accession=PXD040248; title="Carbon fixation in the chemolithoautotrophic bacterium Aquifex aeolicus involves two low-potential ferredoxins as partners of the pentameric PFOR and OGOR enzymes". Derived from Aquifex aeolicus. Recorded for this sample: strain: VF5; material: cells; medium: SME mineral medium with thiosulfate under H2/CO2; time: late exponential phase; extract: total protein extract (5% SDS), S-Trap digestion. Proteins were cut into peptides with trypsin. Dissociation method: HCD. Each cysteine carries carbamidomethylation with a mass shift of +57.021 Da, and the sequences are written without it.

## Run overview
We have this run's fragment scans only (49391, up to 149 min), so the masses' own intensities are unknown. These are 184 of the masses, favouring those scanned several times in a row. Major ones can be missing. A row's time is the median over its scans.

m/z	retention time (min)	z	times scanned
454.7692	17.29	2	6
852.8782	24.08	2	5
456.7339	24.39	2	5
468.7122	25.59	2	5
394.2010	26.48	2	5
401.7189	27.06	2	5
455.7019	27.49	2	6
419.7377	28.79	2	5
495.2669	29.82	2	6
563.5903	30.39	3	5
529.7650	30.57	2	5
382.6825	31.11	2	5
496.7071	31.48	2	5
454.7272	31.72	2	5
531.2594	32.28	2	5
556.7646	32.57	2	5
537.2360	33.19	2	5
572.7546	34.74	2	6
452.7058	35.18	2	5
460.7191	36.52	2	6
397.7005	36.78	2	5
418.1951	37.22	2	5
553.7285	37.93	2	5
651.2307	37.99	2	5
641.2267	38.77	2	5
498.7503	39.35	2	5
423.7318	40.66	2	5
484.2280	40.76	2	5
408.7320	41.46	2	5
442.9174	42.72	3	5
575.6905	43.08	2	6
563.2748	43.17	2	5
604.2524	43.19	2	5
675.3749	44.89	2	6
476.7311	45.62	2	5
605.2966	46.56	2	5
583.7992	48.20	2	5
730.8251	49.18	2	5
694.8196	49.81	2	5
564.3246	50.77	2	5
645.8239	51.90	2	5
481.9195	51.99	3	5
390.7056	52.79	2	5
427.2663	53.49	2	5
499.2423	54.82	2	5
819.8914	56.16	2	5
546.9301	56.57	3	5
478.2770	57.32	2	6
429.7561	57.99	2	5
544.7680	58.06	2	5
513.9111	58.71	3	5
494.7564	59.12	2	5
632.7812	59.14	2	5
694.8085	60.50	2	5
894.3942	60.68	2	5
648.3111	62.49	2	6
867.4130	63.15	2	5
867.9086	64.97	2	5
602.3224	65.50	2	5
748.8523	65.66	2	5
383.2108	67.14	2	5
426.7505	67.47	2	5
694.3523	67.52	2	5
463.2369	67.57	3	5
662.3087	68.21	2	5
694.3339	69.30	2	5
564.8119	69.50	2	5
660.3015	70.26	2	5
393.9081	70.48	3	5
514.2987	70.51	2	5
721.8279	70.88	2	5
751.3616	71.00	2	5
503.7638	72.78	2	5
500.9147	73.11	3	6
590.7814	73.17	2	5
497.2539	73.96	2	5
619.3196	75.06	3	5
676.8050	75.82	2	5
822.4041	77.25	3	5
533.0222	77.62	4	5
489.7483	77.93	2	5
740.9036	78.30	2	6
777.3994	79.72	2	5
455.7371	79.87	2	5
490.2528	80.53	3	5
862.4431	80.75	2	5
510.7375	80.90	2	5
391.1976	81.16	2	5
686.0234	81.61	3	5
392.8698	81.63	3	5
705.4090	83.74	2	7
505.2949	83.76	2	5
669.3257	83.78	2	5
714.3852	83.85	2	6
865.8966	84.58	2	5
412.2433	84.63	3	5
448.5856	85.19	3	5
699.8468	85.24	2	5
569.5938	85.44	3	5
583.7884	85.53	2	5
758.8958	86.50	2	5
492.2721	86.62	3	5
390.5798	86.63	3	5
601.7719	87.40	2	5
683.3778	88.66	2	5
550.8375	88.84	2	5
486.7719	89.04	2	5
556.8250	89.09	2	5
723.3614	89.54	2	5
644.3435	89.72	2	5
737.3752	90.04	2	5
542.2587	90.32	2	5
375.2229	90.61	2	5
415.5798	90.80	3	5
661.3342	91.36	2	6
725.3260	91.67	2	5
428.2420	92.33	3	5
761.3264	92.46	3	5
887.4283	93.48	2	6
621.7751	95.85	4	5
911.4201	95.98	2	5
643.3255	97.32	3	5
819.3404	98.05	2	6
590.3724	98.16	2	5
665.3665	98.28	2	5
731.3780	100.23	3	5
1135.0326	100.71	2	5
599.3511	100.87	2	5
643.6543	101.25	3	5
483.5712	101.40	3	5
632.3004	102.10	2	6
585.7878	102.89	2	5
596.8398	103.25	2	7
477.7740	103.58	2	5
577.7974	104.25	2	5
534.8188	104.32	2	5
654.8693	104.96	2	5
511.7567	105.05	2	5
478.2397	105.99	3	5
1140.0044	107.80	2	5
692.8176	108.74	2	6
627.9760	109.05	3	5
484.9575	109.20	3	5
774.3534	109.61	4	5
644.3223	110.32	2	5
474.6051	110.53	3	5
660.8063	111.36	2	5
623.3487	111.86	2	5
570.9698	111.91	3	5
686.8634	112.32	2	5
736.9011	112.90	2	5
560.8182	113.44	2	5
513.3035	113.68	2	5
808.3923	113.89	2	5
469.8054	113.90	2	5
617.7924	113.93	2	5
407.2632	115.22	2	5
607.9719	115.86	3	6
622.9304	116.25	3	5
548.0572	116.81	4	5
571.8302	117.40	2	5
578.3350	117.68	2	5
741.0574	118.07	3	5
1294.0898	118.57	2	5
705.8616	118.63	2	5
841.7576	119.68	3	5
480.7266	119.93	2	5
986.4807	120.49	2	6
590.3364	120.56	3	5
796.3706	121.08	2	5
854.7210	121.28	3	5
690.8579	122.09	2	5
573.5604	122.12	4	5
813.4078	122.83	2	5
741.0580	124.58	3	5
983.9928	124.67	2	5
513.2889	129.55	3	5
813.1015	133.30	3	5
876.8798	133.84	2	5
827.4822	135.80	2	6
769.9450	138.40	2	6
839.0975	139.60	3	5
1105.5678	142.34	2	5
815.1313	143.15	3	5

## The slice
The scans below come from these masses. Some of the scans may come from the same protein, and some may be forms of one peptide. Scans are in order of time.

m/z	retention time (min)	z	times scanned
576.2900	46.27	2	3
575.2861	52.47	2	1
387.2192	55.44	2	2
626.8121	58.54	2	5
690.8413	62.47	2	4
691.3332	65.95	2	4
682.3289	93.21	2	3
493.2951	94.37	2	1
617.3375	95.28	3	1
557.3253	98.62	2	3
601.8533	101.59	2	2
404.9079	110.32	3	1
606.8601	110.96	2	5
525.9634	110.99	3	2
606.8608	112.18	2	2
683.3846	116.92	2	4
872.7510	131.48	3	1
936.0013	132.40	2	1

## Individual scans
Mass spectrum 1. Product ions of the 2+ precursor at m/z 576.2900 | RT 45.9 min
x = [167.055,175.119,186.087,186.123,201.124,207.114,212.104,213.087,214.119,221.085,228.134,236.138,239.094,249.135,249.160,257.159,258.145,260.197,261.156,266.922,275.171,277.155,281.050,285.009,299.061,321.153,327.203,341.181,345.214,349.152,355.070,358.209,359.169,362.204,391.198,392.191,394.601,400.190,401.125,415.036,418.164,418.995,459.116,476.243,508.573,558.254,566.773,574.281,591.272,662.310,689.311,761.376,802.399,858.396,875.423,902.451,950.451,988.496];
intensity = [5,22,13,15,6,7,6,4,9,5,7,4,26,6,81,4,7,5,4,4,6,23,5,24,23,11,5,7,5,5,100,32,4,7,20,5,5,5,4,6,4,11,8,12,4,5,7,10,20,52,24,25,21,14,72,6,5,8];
Best hit: YLNVADNSGAK (prob. 0.99)
Protein: Large ribosomal subunit protein uL14 (rplN, O67570)
Peak assignments:
int NV-CO	186.123
y2-NH3	201.124
int NV	214.119
int LN	228.134
a2	249.160
y3-H2O	257.159
y3-NH3	258.145
y3	275.171
b2	277.155
int LNV	327.203
y4	362.204
b3	391.198
y5	476.243
y6	591.272
y7	662.310
y8	761.376
y9-NH3	858.396
y9	875.423
y10	988.496

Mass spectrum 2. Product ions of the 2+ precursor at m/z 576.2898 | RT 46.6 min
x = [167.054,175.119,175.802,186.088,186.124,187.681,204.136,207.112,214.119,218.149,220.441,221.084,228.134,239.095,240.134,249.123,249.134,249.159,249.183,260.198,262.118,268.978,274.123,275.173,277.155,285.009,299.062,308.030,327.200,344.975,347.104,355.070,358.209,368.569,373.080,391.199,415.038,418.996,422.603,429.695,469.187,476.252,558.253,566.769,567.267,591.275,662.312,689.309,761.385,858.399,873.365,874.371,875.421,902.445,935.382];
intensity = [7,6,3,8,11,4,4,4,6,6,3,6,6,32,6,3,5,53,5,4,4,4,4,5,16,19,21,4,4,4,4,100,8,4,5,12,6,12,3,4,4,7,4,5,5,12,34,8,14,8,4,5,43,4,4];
The same precursor as scan 1. The peaks in common include scan 1's b2, b3, y3, y5, y6, y7, y8 and y9.
Best hit: YLNVADNSGAK (prob. 0.99)
Protein: Large ribosomal subunit protein uL14 (rplN, O67570)
Peak assignments:
y2	218.149
a2	249.159
y3	275.173
b2	277.155
b3	391.199
y9-NH3^2	429.695
y5	476.252
y6	591.275
y7	662.312
y8	761.385
y9-NH3	858.399
y9	875.421

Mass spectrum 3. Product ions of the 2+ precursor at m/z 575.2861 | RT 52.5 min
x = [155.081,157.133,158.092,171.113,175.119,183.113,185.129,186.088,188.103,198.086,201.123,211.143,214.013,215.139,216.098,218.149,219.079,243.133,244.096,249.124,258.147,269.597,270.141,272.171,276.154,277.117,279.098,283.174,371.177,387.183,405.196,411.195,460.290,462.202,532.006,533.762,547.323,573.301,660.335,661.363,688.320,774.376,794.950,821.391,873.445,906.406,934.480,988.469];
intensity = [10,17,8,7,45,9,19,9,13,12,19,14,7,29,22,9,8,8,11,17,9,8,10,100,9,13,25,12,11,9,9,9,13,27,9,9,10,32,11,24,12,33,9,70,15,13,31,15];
Best hit: NTICNATSLR (prob. 0.99)
Protein: 4-hydroxy-3-methylbut-2-enyl diphosphate reductase (ispH, O67625)
Peak assignments:
y1-NH3	158.092
y1	175.119
a2	188.103
b2-H2O	198.086
b2	216.098
y7^2	411.195
y5	547.323
y6	661.363
y7	821.391
y8	934.480

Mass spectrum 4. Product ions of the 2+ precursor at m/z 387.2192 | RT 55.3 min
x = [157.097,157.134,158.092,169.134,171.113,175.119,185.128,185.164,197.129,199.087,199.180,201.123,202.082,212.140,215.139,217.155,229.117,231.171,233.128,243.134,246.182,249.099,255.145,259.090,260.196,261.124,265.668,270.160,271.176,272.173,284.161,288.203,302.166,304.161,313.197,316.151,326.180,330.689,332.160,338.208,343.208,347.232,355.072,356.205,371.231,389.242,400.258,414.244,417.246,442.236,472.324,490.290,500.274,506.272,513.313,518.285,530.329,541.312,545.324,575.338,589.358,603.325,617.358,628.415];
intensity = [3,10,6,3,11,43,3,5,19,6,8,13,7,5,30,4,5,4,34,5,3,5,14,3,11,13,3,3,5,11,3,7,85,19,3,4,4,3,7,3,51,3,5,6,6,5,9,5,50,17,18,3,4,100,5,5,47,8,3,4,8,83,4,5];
Best hit: GIPYAPR (prob. 0.99)
Protein: Large ribosomal subunit protein uL14 (rplN, O67570)
Peak assignments:
y1-NH3	158.092
b2	171.113
y1	175.119
int PY-CO	233.128
y2-NH3	255.145
int PY	261.124
y2	272.173
y5^2	302.166
y3-NH3	326.180
int PYA	332.160
y3	343.208
y4	506.272
y5	603.325

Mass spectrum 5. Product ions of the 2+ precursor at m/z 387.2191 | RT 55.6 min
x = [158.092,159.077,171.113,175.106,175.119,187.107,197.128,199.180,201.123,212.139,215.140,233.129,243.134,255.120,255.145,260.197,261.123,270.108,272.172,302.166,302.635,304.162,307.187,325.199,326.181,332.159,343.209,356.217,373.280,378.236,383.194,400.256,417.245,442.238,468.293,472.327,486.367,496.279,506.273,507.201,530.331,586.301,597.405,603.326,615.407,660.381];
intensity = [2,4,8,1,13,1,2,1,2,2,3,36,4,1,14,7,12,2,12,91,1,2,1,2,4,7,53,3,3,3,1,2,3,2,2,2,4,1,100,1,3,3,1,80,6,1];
Same precursor as scan 4 and at about the same time. Shared peaks include scan 4's b2, y1, y2, y3, y4, y5 and y5^2.
Best hit: GIPYAPR (prob. 0.99)
Protein: Large ribosomal subunit protein uL14 (rplN, O67570)
Peak assignments:
y1-NH3	158.092
b2	171.113
y1	175.119
int PY-CO	233.129
y2-NH3	255.145
int PY	261.123
y2	272.172
y5^2	302.166
y3-H2O	325.199
y3-NH3	326.181
int PYA	332.159
y3	343.209
y4	506.273
y5-NH3	586.301
y5	603.326

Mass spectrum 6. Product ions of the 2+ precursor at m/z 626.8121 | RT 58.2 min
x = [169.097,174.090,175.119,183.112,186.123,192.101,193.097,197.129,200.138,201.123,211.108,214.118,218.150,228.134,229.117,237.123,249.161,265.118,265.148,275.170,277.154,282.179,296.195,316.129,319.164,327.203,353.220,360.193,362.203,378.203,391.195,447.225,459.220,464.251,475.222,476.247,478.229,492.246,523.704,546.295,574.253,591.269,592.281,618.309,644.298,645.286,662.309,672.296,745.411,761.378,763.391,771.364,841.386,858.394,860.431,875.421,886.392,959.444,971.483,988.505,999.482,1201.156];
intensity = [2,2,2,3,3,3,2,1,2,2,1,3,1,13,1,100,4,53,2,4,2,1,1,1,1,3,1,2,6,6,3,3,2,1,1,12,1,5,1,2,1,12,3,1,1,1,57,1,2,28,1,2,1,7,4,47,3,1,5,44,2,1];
Compared with scan 1, this peptide measures about 101.04 Da heavier. Shared peaks include that scan's y3, y4, y5, y6, y7, y8, y9 and y10. Shifted by that mass: that scan's b2 to 378.203 (b3 here), b3 to 492.246 (b4 here).
Best hit: TYLNVADNSGAK (prob. 0.99)
Protein: Large ribosomal subunit protein uL14 (rplN, O67570)
Peak assignments:
int NV-CO	186.123
y2-H2O	200.138
y2-NH3	201.123
int NV	214.118
y2	218.150
int LN	228.134
a2	237.123
int YL-CO	249.161
b2	265.118
y3	275.170
int YL	277.154
int LNV	327.203
b3-H2O	360.193
y4	362.203
b3	378.203
int YLN	391.195
y5-NH3	459.220
a4	464.251
b4-NH3	475.222
y5	476.247
b4	492.246
y6	591.269
y7-H2O	644.298
y7-NH3	645.286
y7	662.309
y8	761.378
y9-NH3	858.394
y9	875.421
y10-NH3	971.483
y10	988.505

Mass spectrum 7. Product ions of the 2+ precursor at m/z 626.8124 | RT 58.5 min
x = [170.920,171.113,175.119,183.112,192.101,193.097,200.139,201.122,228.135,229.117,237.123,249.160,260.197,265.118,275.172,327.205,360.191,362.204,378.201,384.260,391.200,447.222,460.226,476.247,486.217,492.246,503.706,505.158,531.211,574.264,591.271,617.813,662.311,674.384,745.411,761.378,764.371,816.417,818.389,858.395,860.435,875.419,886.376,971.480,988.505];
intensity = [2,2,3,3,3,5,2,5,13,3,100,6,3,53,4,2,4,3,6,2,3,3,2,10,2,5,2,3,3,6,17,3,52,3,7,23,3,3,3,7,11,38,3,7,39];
The same precursor as scan 6 and at about the same time. The peaks in common include that scan's y3, y4, y5, y6, y7, y8, y9 and y10.
Best hit: TYLNVADNSGAK (prob. 0.99)
Protein: Large ribosomal subunit protein uL14 (rplN, O67570)
Peak assignments:
int VA	171.113
y2-H2O	200.139
y2-NH3	201.122
int LN	228.135
a2	237.123
b2	265.118
y3	275.172
int LNV	327.205
b3-H2O	360.191
y4	362.204
b3	378.201
int YLN	391.200
y5	476.247
b4	492.246
y6	591.271
y7	662.311
y8	761.378
y9-NH3	858.395
y9	875.419
y10-NH3	971.480
y10	988.505

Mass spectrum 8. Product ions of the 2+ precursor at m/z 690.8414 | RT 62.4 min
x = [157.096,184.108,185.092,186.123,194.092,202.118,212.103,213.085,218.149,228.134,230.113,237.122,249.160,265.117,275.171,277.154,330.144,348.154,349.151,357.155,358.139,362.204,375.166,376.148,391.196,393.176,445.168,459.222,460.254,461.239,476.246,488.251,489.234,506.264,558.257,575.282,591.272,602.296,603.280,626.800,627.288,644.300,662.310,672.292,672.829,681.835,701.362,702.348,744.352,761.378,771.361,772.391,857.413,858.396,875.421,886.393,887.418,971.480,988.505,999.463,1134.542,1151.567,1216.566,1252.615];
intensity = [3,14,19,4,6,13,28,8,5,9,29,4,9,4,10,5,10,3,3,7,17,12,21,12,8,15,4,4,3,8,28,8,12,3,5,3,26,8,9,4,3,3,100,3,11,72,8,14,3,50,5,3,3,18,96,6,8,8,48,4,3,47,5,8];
Relative to scan 7, the neutral mass is about 128.06 Da heavier. The peaks in common include scan 7's y3, y4, y5, y6, y7, y8, y9 and y10. Shifted by that mass: that scan's b2 to 393.176 (b3 here), b3 to 506.264 (b4 here).
Best hit: QTYLNVADNSGAK (prob. 0.99)
Protein: Large ribosomal subunit protein uL14 (rplN, O67570)
Peak assignments:
a2	202.118
b2-H2O	212.103
b2-NH3	213.085
y2	218.149
int LN	228.134
b2	230.113
int TY-CO	237.122
int YL-CO	249.160
int TY	265.117
y3	275.171
int YL	277.154
y4	362.204
b3-H2O	375.166
b3-NH3	376.148
int YLN	391.196
b3	393.176
y5-NH3	459.222
y5	476.246
b4-H2O	488.251
b4-NH3	489.234
b4	506.264
y6	591.272
b5-H2O	602.296
b5-NH3	603.280
y7-H2O	644.300
y7	662.310
precursor-H2O^2	681.835
b6-H2O	701.362
b6-NH3	702.348
y8-NH3	744.352
y8	761.378
b7-H2O	772.391
y9-H2O	857.413
y9-NH3	858.396
y9	875.421
b8-H2O	887.418
y10-NH3	971.480
y10	988.505
y11-NH3	1134.542
y11	1151.567
b12-H2O	1216.566
y12	1252.615

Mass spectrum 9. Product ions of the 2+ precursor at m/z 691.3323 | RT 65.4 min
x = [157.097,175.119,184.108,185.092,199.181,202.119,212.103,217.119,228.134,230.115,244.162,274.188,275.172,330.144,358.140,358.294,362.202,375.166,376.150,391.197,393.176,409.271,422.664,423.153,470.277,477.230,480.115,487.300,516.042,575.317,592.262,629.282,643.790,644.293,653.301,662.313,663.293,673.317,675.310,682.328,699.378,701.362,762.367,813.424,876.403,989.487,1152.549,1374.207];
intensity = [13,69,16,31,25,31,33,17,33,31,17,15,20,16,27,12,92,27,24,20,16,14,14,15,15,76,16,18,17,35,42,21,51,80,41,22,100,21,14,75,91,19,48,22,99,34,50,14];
Against scan 8, this peptide measures about 0.98 Da heavier. The peaks in common include that scan's b2, b3, y3 and y4. Moved by the same mass: that scan's y5 to 477.230, y6 to 592.262, y7 to 663.293, y8 to 762.367, y9 to 876.403.
Best hit: QTYLNVADN[+0.9840]SGAK (prob. 0.99)
Protein: Large ribosomal subunit protein uL14 (rplN, O67570)
Peak assignments:
a2	202.119
b2-H2O	212.103
int LN	228.134
b2	230.115
y3	275.172
y4	362.202
b3-H2O	375.166
b3-NH3	376.150
int YLN	391.197
b3	393.176
y5	477.230
y6	592.262
y7	663.293
precursor-H2O^2	682.328
b6-H2O	701.362
y8	762.367
y9	876.403
y10	989.487
y11	1152.549

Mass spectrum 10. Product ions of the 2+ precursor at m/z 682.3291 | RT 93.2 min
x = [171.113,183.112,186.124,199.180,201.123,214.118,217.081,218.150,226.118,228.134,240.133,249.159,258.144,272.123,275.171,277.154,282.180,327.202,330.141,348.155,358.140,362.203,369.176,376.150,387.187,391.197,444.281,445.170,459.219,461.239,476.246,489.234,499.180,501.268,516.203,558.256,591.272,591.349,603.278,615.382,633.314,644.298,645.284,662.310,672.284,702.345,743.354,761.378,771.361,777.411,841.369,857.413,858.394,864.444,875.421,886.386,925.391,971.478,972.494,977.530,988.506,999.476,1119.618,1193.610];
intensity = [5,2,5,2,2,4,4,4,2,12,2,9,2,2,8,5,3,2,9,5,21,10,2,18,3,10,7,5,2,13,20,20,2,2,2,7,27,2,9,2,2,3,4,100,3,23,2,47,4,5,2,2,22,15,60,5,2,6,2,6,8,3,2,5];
Against scan 8, this peptide measures about 17.02 Da lighter. Recurring here: that scan's y3, y4, y5, y6, y7, y8, y9 and y10. Shifted by that mass: scan 8's b3 to 376.150, b4 to 489.234.
Best hit: [-17.0265]-QTYLNVADNSGAK (prob. 0.99)
Protein: Large ribosomal subunit protein uL14 (rplN, O67570)
Peak assignments:
int VA	171.113
int NV-CO	186.124
y2-NH3	201.123
int NV	214.118
y2	218.150
int LN	228.134
int YL-CO	249.159
y3-NH3	258.144
y3	275.171
int YL	277.154
int LNV	327.202
int NSGA	330.141
a3	348.155
b3-H2O	358.140
y4	362.203
b3	376.150
int YLN	391.197
y5-NH3	459.219
a4	461.239
y5	476.246
b4	489.234
y6	591.272
b5	603.278
y7-H2O	644.298
y7-NH3	645.284
y7	662.310
b6	702.345
y8	761.378
y9-H2O	857.413
y9-NH3	858.394
y9	875.421
y10-NH3	971.478
y10	988.506

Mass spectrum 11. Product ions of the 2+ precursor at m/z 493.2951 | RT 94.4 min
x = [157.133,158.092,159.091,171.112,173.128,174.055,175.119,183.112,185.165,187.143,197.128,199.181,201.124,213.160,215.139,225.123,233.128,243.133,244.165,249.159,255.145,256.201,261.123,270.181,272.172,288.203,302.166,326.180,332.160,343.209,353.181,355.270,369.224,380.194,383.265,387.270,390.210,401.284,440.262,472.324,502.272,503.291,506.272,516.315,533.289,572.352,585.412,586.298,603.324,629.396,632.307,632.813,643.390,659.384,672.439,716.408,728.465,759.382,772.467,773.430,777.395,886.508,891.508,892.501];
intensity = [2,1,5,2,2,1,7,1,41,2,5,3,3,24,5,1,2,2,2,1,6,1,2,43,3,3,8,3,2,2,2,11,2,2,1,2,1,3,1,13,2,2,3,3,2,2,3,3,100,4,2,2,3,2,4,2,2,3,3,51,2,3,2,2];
Compared with scan 4, the neutral mass is about 212.15 Da heavier. Recurring here: that scan's y1, y2, y3, y4, y5 and y5^2. Moved by the same mass: that scan's b2 to 383.265 (b4 here).
Best hit: VIGIPYAPR (prob. 0.99)
Protein: Large ribosomal subunit protein uL14 (rplN, O67570)
Peak assignments:
y1-NH3	158.092
int IG	171.112
y1	175.119
a2	185.165
b2	213.160
int PY-CO	233.128
y2-NH3	255.145
int PY	261.123
b3	270.181
y2	272.172
y5^2	302.166
y3-NH3	326.180
int PYA	332.160
y3	343.209
a4	355.270
b4	383.265
y4	506.272
y5-NH3	586.298
y5	603.324
y6	716.408
y7	773.430
y8	886.508

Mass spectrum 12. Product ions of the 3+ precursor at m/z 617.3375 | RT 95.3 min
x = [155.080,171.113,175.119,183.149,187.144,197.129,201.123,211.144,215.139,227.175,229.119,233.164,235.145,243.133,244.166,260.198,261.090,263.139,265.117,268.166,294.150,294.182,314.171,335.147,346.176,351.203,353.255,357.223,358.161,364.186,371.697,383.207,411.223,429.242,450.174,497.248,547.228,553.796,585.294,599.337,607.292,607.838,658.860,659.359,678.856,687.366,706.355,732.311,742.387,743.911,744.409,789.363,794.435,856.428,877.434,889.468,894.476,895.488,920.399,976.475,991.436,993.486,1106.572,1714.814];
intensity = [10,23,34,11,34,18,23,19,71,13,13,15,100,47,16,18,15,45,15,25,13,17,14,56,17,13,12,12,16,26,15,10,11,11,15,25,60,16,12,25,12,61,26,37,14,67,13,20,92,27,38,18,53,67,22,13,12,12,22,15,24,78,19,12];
Best hit: VYTLGPIIHNPQEVNR (prob. 0.99)
Protein: 4-hydroxy-3-methylbut-2-enyl diphosphate reductase (ispH, O67625)
Peak assignments:
int GP	155.080
int LG	171.113
y1	175.119
int PI-CO	183.149
int TL-CO	187.144
int TL-H2O	197.129
int EV-CO	201.123
int PI	211.144
int TL	215.139
int II	227.175
int EV	229.119
a2	235.145
b2	263.139
int YT	265.117
int LGP	268.166
b3-H2O	346.176
b3	364.186
y6^2	371.697
y8^2	497.248
y9^2	553.796
y11^2	658.860
y11^2 iso1	659.359
y12-NH3^2	678.856
y12^2	687.366
y6	742.387
y13^2	743.911
y13^2 iso1	744.409
y14^2	794.435
y7	856.428
y8	993.486
y9	1106.572

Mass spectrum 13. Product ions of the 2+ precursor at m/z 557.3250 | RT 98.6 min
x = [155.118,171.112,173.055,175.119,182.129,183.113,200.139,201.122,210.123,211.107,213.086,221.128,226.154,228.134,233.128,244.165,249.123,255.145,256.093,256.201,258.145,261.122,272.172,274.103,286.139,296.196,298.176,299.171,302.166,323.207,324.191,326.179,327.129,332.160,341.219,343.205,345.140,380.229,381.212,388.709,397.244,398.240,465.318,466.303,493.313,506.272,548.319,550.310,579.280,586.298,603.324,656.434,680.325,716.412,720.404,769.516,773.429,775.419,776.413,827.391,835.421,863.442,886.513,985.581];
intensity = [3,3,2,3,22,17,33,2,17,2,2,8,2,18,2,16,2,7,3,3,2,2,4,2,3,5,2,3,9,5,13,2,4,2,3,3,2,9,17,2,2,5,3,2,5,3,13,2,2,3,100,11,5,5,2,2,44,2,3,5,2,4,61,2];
Compared with scan 11, the neutral mass is about 128.06 Da heavier. Recurring here: that scan's y2, y3, y4, y5, y5^2, y6, y7 and y8. Shifted by that mass: that scan's b2 to 341.219 (b3 here), b3 to 398.240 (b4 here).
Best hit: QVIGIPYAPR (prob. 0.99)
Protein: Large ribosomal subunit protein uL14 (rplN, O67570)
Peak assignments:
int IG	171.112
y1	175.119
a2	200.139
b2-H2O	210.123
b2-NH3	211.107
b2	228.134
int PY-CO	233.128
y2-NH3	255.145
int PY	261.122
y2	272.172
y5^2	302.166
b3-H2O	323.207
b3-NH3	324.191
y3-NH3	326.179
int PYA	332.160
b3	341.219
y3	343.205
b4-H2O	380.229
b4-NH3	381.212
b4	398.240
b5-H2O	493.313
y4	506.272
precursor-H2O^2	548.319
y5-NH3	586.298
y5	603.324
y6	716.412
y7	773.429
y8	886.513
y9	985.581

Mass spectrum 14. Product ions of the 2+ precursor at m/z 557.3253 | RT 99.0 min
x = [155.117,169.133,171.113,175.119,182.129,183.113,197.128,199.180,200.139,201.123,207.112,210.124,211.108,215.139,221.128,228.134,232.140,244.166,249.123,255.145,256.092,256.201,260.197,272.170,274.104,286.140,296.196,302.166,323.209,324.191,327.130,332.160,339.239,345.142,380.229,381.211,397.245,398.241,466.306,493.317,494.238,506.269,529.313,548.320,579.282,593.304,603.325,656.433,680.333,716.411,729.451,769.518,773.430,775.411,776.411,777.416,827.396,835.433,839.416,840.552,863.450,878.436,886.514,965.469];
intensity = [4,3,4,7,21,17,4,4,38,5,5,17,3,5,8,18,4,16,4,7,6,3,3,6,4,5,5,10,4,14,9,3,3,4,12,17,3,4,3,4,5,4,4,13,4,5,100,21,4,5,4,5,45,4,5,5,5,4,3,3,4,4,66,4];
The same precursor as scan 13 and at about the same time. Shared peaks include that scan's y1, y2, y4, y5, y5^2, y6, y7 and y8.
Best hit: QVIGIPYAPR (prob. 0.99)
Protein: Large ribosomal subunit protein uL14 (rplN, O67570)
Peak assignments:
int IG	171.113
y1	175.119
a2	200.139
b2-H2O	210.124
b2-NH3	211.108
b2	228.134
y2-NH3	255.145
y2	272.170
y5^2	302.166
b3-H2O	323.209
b3-NH3	324.191
int PYA	332.160
b4-H2O	380.229
b4-NH3	381.211
b4	398.241
b5-H2O	493.317
y4	506.269
precursor-H2O^2	548.320
y5	603.325
y6	716.411
y7	773.430
y8	886.514

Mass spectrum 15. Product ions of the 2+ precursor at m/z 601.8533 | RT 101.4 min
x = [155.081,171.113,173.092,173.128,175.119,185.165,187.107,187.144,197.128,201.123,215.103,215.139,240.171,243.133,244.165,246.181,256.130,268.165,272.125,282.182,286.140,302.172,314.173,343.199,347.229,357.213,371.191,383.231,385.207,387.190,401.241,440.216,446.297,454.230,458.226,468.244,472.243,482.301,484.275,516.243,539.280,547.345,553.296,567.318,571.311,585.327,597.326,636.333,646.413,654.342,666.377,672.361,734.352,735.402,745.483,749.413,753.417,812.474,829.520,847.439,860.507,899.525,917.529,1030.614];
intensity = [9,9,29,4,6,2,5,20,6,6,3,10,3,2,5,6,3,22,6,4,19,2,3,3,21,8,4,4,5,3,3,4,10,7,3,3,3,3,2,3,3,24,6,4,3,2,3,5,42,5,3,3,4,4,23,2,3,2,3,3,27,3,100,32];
Best hit: ATLGDVVTVTVK (prob. 0.99)
Protein: Large ribosomal subunit protein uL14 (rplN, O67570)
Peak assignments:
b2-H2O	155.081
int LG	171.113
b2	173.092
int VT-CO	173.128
int DV-CO	187.107
int TL-CO	187.144
int TL-H2O	197.128
int VT	201.123
int DV	215.103
int TL	215.139
y2	246.181
b3-H2O	268.165
int GDV	272.125
int LGD	286.140
int TVT	302.172
int DVV	314.173
b4	343.199
y3	347.229
int GDVV	371.191
int LGDV	385.207
int TLGD	387.190
int VTVT	401.241
b5-H2O	440.216
y4	446.297
b5	458.226
b6-H2O	539.280
y5	547.345
y6	646.413
y7	745.483
y8	860.507
y9-H2O	899.525
y9	917.529
y10	1030.614

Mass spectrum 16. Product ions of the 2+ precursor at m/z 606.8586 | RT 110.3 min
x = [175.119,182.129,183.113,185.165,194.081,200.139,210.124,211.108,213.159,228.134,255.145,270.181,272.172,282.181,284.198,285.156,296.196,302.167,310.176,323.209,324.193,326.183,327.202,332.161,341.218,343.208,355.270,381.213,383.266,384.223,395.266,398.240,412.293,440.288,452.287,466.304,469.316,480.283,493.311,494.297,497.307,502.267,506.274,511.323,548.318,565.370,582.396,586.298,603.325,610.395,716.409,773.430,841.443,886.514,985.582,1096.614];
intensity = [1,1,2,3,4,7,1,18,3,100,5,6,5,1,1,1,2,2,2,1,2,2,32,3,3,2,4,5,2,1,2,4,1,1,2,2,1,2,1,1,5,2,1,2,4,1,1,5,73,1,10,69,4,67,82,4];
Compared with scan 14, the neutral mass is about 99.07 Da heavier. Recurring here: scan 14's y1, y2, y4, y5, y5^2, y6, y7 and y8. Shifted by that mass: that scan's b2 to 327.202 (b3 here), b4 to 497.307 (b5 here).
Best hit: VQVIGIPYAPR (prob. 0.99)
Protein: Large ribosomal subunit protein uL14 (rplN, O67570)
Peak assignments:
y1	175.119
int VI-CO	185.165
a2	200.139
b2-H2O	210.124
b2-NH3	211.108
int VI	213.159
b2	228.134
y2-NH3	255.145
int VIG	270.181
y2	272.172
int IGI	284.198
y5^2	302.167
b3-NH3	310.176
y3-NH3	326.183
b3	327.202
int PYA	332.161
int QVI	341.218
y3	343.208
int VIGI	383.266
int QVIG	398.240
a4	412.293
b4	440.288
a5	469.316
b5-NH3	480.283
b5	497.307
y4	506.274
a6	582.396
y5-NH3	586.298
y5	603.325
b6	610.395
y6	716.409
y7	773.430
y8	886.514
y9	985.582
y10-NH3	1096.614

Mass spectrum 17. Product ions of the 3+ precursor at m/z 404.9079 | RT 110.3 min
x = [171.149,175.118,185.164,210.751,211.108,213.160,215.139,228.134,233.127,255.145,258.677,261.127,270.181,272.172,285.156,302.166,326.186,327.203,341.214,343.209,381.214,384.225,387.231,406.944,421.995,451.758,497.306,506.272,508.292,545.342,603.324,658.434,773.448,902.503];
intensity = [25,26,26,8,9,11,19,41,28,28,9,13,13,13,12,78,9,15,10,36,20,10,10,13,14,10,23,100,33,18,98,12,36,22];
Same neutral mass as scan 16, at another charge and at about the same time. Shared peaks include that scan's b3, b5, y1, y2, y3, y4, y5 and y5^2.
Best hit: VQVIGIPYAPR (prob. 0.99)
Protein: Large ribosomal subunit protein uL14 (rplN, O67570)
Peak assignments:
y1	175.118
int VI-CO	185.164
b2-NH3	211.108
int VI	213.160
b2	228.134
y2-NH3	255.145
int VIG	270.181
y2	272.172
y5^2	302.166
y3-NH3	326.186
b3	327.203
y3	343.209
b5	497.306
y4	506.272
y5	603.324

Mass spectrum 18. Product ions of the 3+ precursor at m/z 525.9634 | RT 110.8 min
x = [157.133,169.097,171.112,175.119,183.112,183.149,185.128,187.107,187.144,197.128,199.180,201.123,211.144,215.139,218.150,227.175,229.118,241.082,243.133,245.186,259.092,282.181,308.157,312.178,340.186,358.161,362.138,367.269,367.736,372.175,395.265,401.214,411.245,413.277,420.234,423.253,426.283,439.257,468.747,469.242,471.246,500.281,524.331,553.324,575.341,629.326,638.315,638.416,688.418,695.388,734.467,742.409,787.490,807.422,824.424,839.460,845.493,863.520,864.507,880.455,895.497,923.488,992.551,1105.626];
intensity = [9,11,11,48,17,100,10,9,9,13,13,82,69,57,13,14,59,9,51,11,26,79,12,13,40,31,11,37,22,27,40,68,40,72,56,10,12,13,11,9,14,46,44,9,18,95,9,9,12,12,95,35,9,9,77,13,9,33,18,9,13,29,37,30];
Best hit: VEEILEEPLIVHR (prob. 0.99)
Protein: ABC transporter (abcT11, O67885)
Peak assignments:
y1	175.119
a2	201.123
b2	229.118
y2	312.178
int EPL	340.186
b3	358.161
y6^2	367.736
int EEI	372.175
y3	411.245
y7-H2O^2	423.253
b4	471.246
y4	524.331
y9^2	553.324
y6	734.467
y7-H2O	845.493
y8	992.551
y9	1105.626

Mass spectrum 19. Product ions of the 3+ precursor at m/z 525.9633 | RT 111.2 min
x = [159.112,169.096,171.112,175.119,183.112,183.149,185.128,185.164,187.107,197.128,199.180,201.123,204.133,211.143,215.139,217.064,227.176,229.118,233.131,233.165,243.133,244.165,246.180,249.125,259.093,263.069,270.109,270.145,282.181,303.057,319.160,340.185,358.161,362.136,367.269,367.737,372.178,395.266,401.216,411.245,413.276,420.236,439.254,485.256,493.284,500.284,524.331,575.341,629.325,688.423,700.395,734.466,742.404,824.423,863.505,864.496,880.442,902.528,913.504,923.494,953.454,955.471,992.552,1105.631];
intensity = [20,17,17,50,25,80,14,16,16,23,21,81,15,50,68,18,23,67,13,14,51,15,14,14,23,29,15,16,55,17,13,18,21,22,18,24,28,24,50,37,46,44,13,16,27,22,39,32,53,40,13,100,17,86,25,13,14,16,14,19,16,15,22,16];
The same precursor as scan 18 and at about the same time. Recurring here: scan 18's b3, y1, y3, y4, y6, y6^2, y8 and y9.
Best hit: VEEILEEPLIVHR (prob. 0.99)
Protein: ABC transporter (abcT11, O67885)
Peak assignments:
y1	175.119
a2	201.123
b2	229.118
int EPL	340.185
b3	358.161
y6^2	367.737
int EEI	372.178
y3	411.245
int EEIL	485.256
y4	524.331
y6	734.466
y7	863.505
y8	992.552
y9	1105.631

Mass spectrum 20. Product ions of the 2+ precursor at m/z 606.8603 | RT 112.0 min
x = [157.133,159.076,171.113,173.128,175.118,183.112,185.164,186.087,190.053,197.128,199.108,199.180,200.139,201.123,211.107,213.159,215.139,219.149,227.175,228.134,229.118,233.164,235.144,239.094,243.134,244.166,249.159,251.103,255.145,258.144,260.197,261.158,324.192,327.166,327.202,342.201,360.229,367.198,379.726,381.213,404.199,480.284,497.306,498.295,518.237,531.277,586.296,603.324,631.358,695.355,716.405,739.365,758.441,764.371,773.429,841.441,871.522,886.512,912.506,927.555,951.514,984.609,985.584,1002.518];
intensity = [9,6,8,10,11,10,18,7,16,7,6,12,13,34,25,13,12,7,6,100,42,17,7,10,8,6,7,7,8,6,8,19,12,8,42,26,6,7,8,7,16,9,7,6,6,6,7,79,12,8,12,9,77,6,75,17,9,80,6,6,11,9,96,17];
The same precursor as scan 16, but 2 min later. Shared peaks include scan 16's b3, b5, y1, y5, y6, y7, y8 and y9.
Best hit: VQVIGIPYAPR (prob. 0.99)
Protein: Large ribosomal subunit protein uL14 (rplN, O67570)
Peak assignments:
int IG	171.113
y1	175.118
int VI-CO	185.164
a2	200.139
b2-NH3	211.107
int VI	213.159
b2	228.134
y2-NH3	255.145
b3	327.202
b5-NH3	480.284
b5	497.306
y5-NH3	586.296
y5	603.324
y6	716.405
y7	773.429
y8	886.512
y9	985.584

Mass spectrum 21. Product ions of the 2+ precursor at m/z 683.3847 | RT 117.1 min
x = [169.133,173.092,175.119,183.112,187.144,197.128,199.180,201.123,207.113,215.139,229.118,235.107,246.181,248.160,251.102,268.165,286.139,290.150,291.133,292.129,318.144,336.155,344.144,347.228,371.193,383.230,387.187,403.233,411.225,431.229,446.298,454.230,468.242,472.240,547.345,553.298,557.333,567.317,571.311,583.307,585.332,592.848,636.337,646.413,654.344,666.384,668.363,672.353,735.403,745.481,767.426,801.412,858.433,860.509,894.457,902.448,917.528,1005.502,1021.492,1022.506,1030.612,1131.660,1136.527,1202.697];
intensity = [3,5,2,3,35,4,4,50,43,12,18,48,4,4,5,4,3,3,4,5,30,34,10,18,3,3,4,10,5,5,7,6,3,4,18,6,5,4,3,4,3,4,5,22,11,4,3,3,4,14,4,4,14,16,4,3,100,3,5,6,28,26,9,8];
Compared with scan 15, the neutral mass is about 163.06 Da heavier. The peaks in common include scan 15's y3, y4, y5, y6, y7, y8, y9 and y10. Shifted by that mass: that scan's b2 to 336.155 (b3 here).
Best hit: YATLGDVVTVTVK (prob. 0.99)
Protein: Large ribosomal subunit protein uL14 (rplN, O67570)
Peak assignments:
int AT	173.092
int VT-H2O	183.112
int TL-CO	187.144
int TL-H2O	197.128
int VT	201.123
a2	207.113
int TL	215.139
b2	235.107
y2	246.181
int LGD	286.139
b3-H2O	318.144
b3	336.155
y3	347.228
int GDVV	371.193
int TLGD	387.187
b4-H2O	431.229
y4	446.298
y5	547.345
y11-H2O^2	557.333
y12-H2O^2	592.848
y6	646.413
y7	745.481
b8-H2O	801.412
y8	860.509
y9	917.528
y10	1030.612
y11	1131.660
y12	1202.697

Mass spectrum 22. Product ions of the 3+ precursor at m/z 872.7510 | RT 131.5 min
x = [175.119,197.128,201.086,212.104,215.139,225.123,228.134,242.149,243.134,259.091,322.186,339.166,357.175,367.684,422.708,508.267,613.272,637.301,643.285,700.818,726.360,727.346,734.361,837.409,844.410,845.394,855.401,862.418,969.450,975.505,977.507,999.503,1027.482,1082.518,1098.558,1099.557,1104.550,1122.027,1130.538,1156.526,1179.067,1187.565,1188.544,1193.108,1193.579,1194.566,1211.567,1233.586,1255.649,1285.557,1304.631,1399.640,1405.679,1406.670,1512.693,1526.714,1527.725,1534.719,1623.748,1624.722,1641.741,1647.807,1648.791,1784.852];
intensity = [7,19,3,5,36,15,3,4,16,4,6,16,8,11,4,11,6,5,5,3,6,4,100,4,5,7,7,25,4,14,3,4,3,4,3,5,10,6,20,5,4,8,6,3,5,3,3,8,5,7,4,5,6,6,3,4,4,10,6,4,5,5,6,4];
Best hit: ELNPNTYHIETAEELQPEWFR (prob. 0.99)
Protein: 4-hydroxy-3-methylbut-2-enyl diphosphate reductase (ispH, O67625)
Peak assignments:
y1	175.119
int AE	201.086
int NP	212.104
a2	215.139
b2-H2O	225.123
int LN	228.134
int LQ	242.149
b2	243.134
int EE	259.091
y2	322.186
b3-H2O	339.166
b3	357.175
y5^2	367.684
y6-H2O^2	422.708
y3	508.267
int PNTYH	613.272
y4	637.301
int PNTYHI	726.360
y5	734.361
y6-H2O	844.410
y6-NH3	845.394
y6	862.418
b8	969.450
y7	975.505
b9	1082.518
y8	1104.550
y18-NH3^2	1122.027
y18^2	1130.538
y19^2	1187.565
b10	1211.567
y9	1233.586
y10	1304.631
y11	1405.679
b13	1512.693
y12	1534.719
b14-H2O	1623.748
b14-NH3	1624.722
b14	1641.741
y13	1647.807
y14	1784.852

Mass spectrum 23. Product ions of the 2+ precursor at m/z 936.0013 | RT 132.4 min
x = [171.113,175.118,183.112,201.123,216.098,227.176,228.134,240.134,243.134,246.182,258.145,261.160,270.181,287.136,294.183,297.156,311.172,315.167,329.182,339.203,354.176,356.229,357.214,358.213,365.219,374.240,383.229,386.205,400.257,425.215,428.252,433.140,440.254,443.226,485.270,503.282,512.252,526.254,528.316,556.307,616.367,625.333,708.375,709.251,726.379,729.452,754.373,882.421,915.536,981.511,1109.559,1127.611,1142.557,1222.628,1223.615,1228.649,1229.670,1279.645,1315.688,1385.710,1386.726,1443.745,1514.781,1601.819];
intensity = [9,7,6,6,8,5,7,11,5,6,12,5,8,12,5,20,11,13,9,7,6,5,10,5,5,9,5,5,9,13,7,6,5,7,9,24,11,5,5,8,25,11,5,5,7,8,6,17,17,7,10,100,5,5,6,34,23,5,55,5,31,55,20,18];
Best hit: VGISAGASTPDWIIEQVK (prob. 0.99)
Protein: 4-hydroxy-3-methylbut-2-enyl diphosphate reductase (ispH, O67625)
Peak assignments:
int GI	171.113
int IS-H2O	183.112
int IS	201.123
int SAG	216.098
int II	227.176
int QV	228.134
int GIS-H2O	240.134
int IE	243.134
y2	246.182
int GIS	258.145
b3	270.181
int SAGA	287.136
int GISA	329.182
b4-H2O	339.203
y3-H2O	356.229
b4	357.214
y3	374.240
a5	400.257
b5	428.252
b6	485.270
y4	503.282
int PDWI	512.252
a7	528.316
b7	556.307
y5	616.367
b8-H2O	625.333
b9-H2O	726.379
y6	729.452
int PDWIIE	754.373
y7	915.536
y9	1127.611
b12	1142.557
y10	1228.649
y11	1315.688
y12	1386.726
y13	1443.745
y14	1514.781
y15	1601.819

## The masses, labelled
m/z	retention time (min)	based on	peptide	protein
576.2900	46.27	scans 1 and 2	YLNVADNSGAK	rplN
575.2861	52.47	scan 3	NTICNATSLR	ispH
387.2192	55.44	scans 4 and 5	GIPYAPR	rplN
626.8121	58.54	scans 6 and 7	TYLNVADNSGAK	rplN
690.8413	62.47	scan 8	QTYLNVADNSGAK	rplN
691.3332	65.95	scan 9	QTYLNVADN[+0.9840]SGAK	rplN
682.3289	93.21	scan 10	[-17.0265]-QTYLNVADNSGAK	rplN
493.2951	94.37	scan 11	VIGIPYAPR	rplN
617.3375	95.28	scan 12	VYTLGPIIHNPQEVNR	ispH
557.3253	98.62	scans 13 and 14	QVIGIPYAPR	rplN
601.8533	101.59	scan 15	ATLGDVVTVTVK	rplN
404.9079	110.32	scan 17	VQVIGIPYAPR	rplN
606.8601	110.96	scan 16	VQVIGIPYAPR	rplN
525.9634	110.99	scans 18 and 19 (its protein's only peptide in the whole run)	VEEILEEPLIVHR	abcT11 (rests on one peptide)
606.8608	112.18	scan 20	VQVIGIPYAPR	rplN
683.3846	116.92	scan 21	YATLGDVVTVTVK	rplN
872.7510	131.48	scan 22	ELNPNTYHIETAEELQPEWFR	ispH
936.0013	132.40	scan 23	VGISAGASTPDWIIEQVK	ispH

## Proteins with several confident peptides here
- Scans 1, 2, 4, 5, 6, 7, 8, 9, 10, 11, 13, 14, 15, 16, 17, 20 and 21: 9 peptides of Large ribosomal subunit protein uL14 (rplN, O67570). These scans cover residues 5-17, 19-29 and 31-43 of its 121 residues.
- Scans 3, 12, 22 and 23: 4 peptides of 4-hydroxy-3-methylbut-2-enyl diphosphate reductase (ispH, O67625). These scans cover residues 34-49, 190-199, 233-253 and 258-275 of its 289 residues.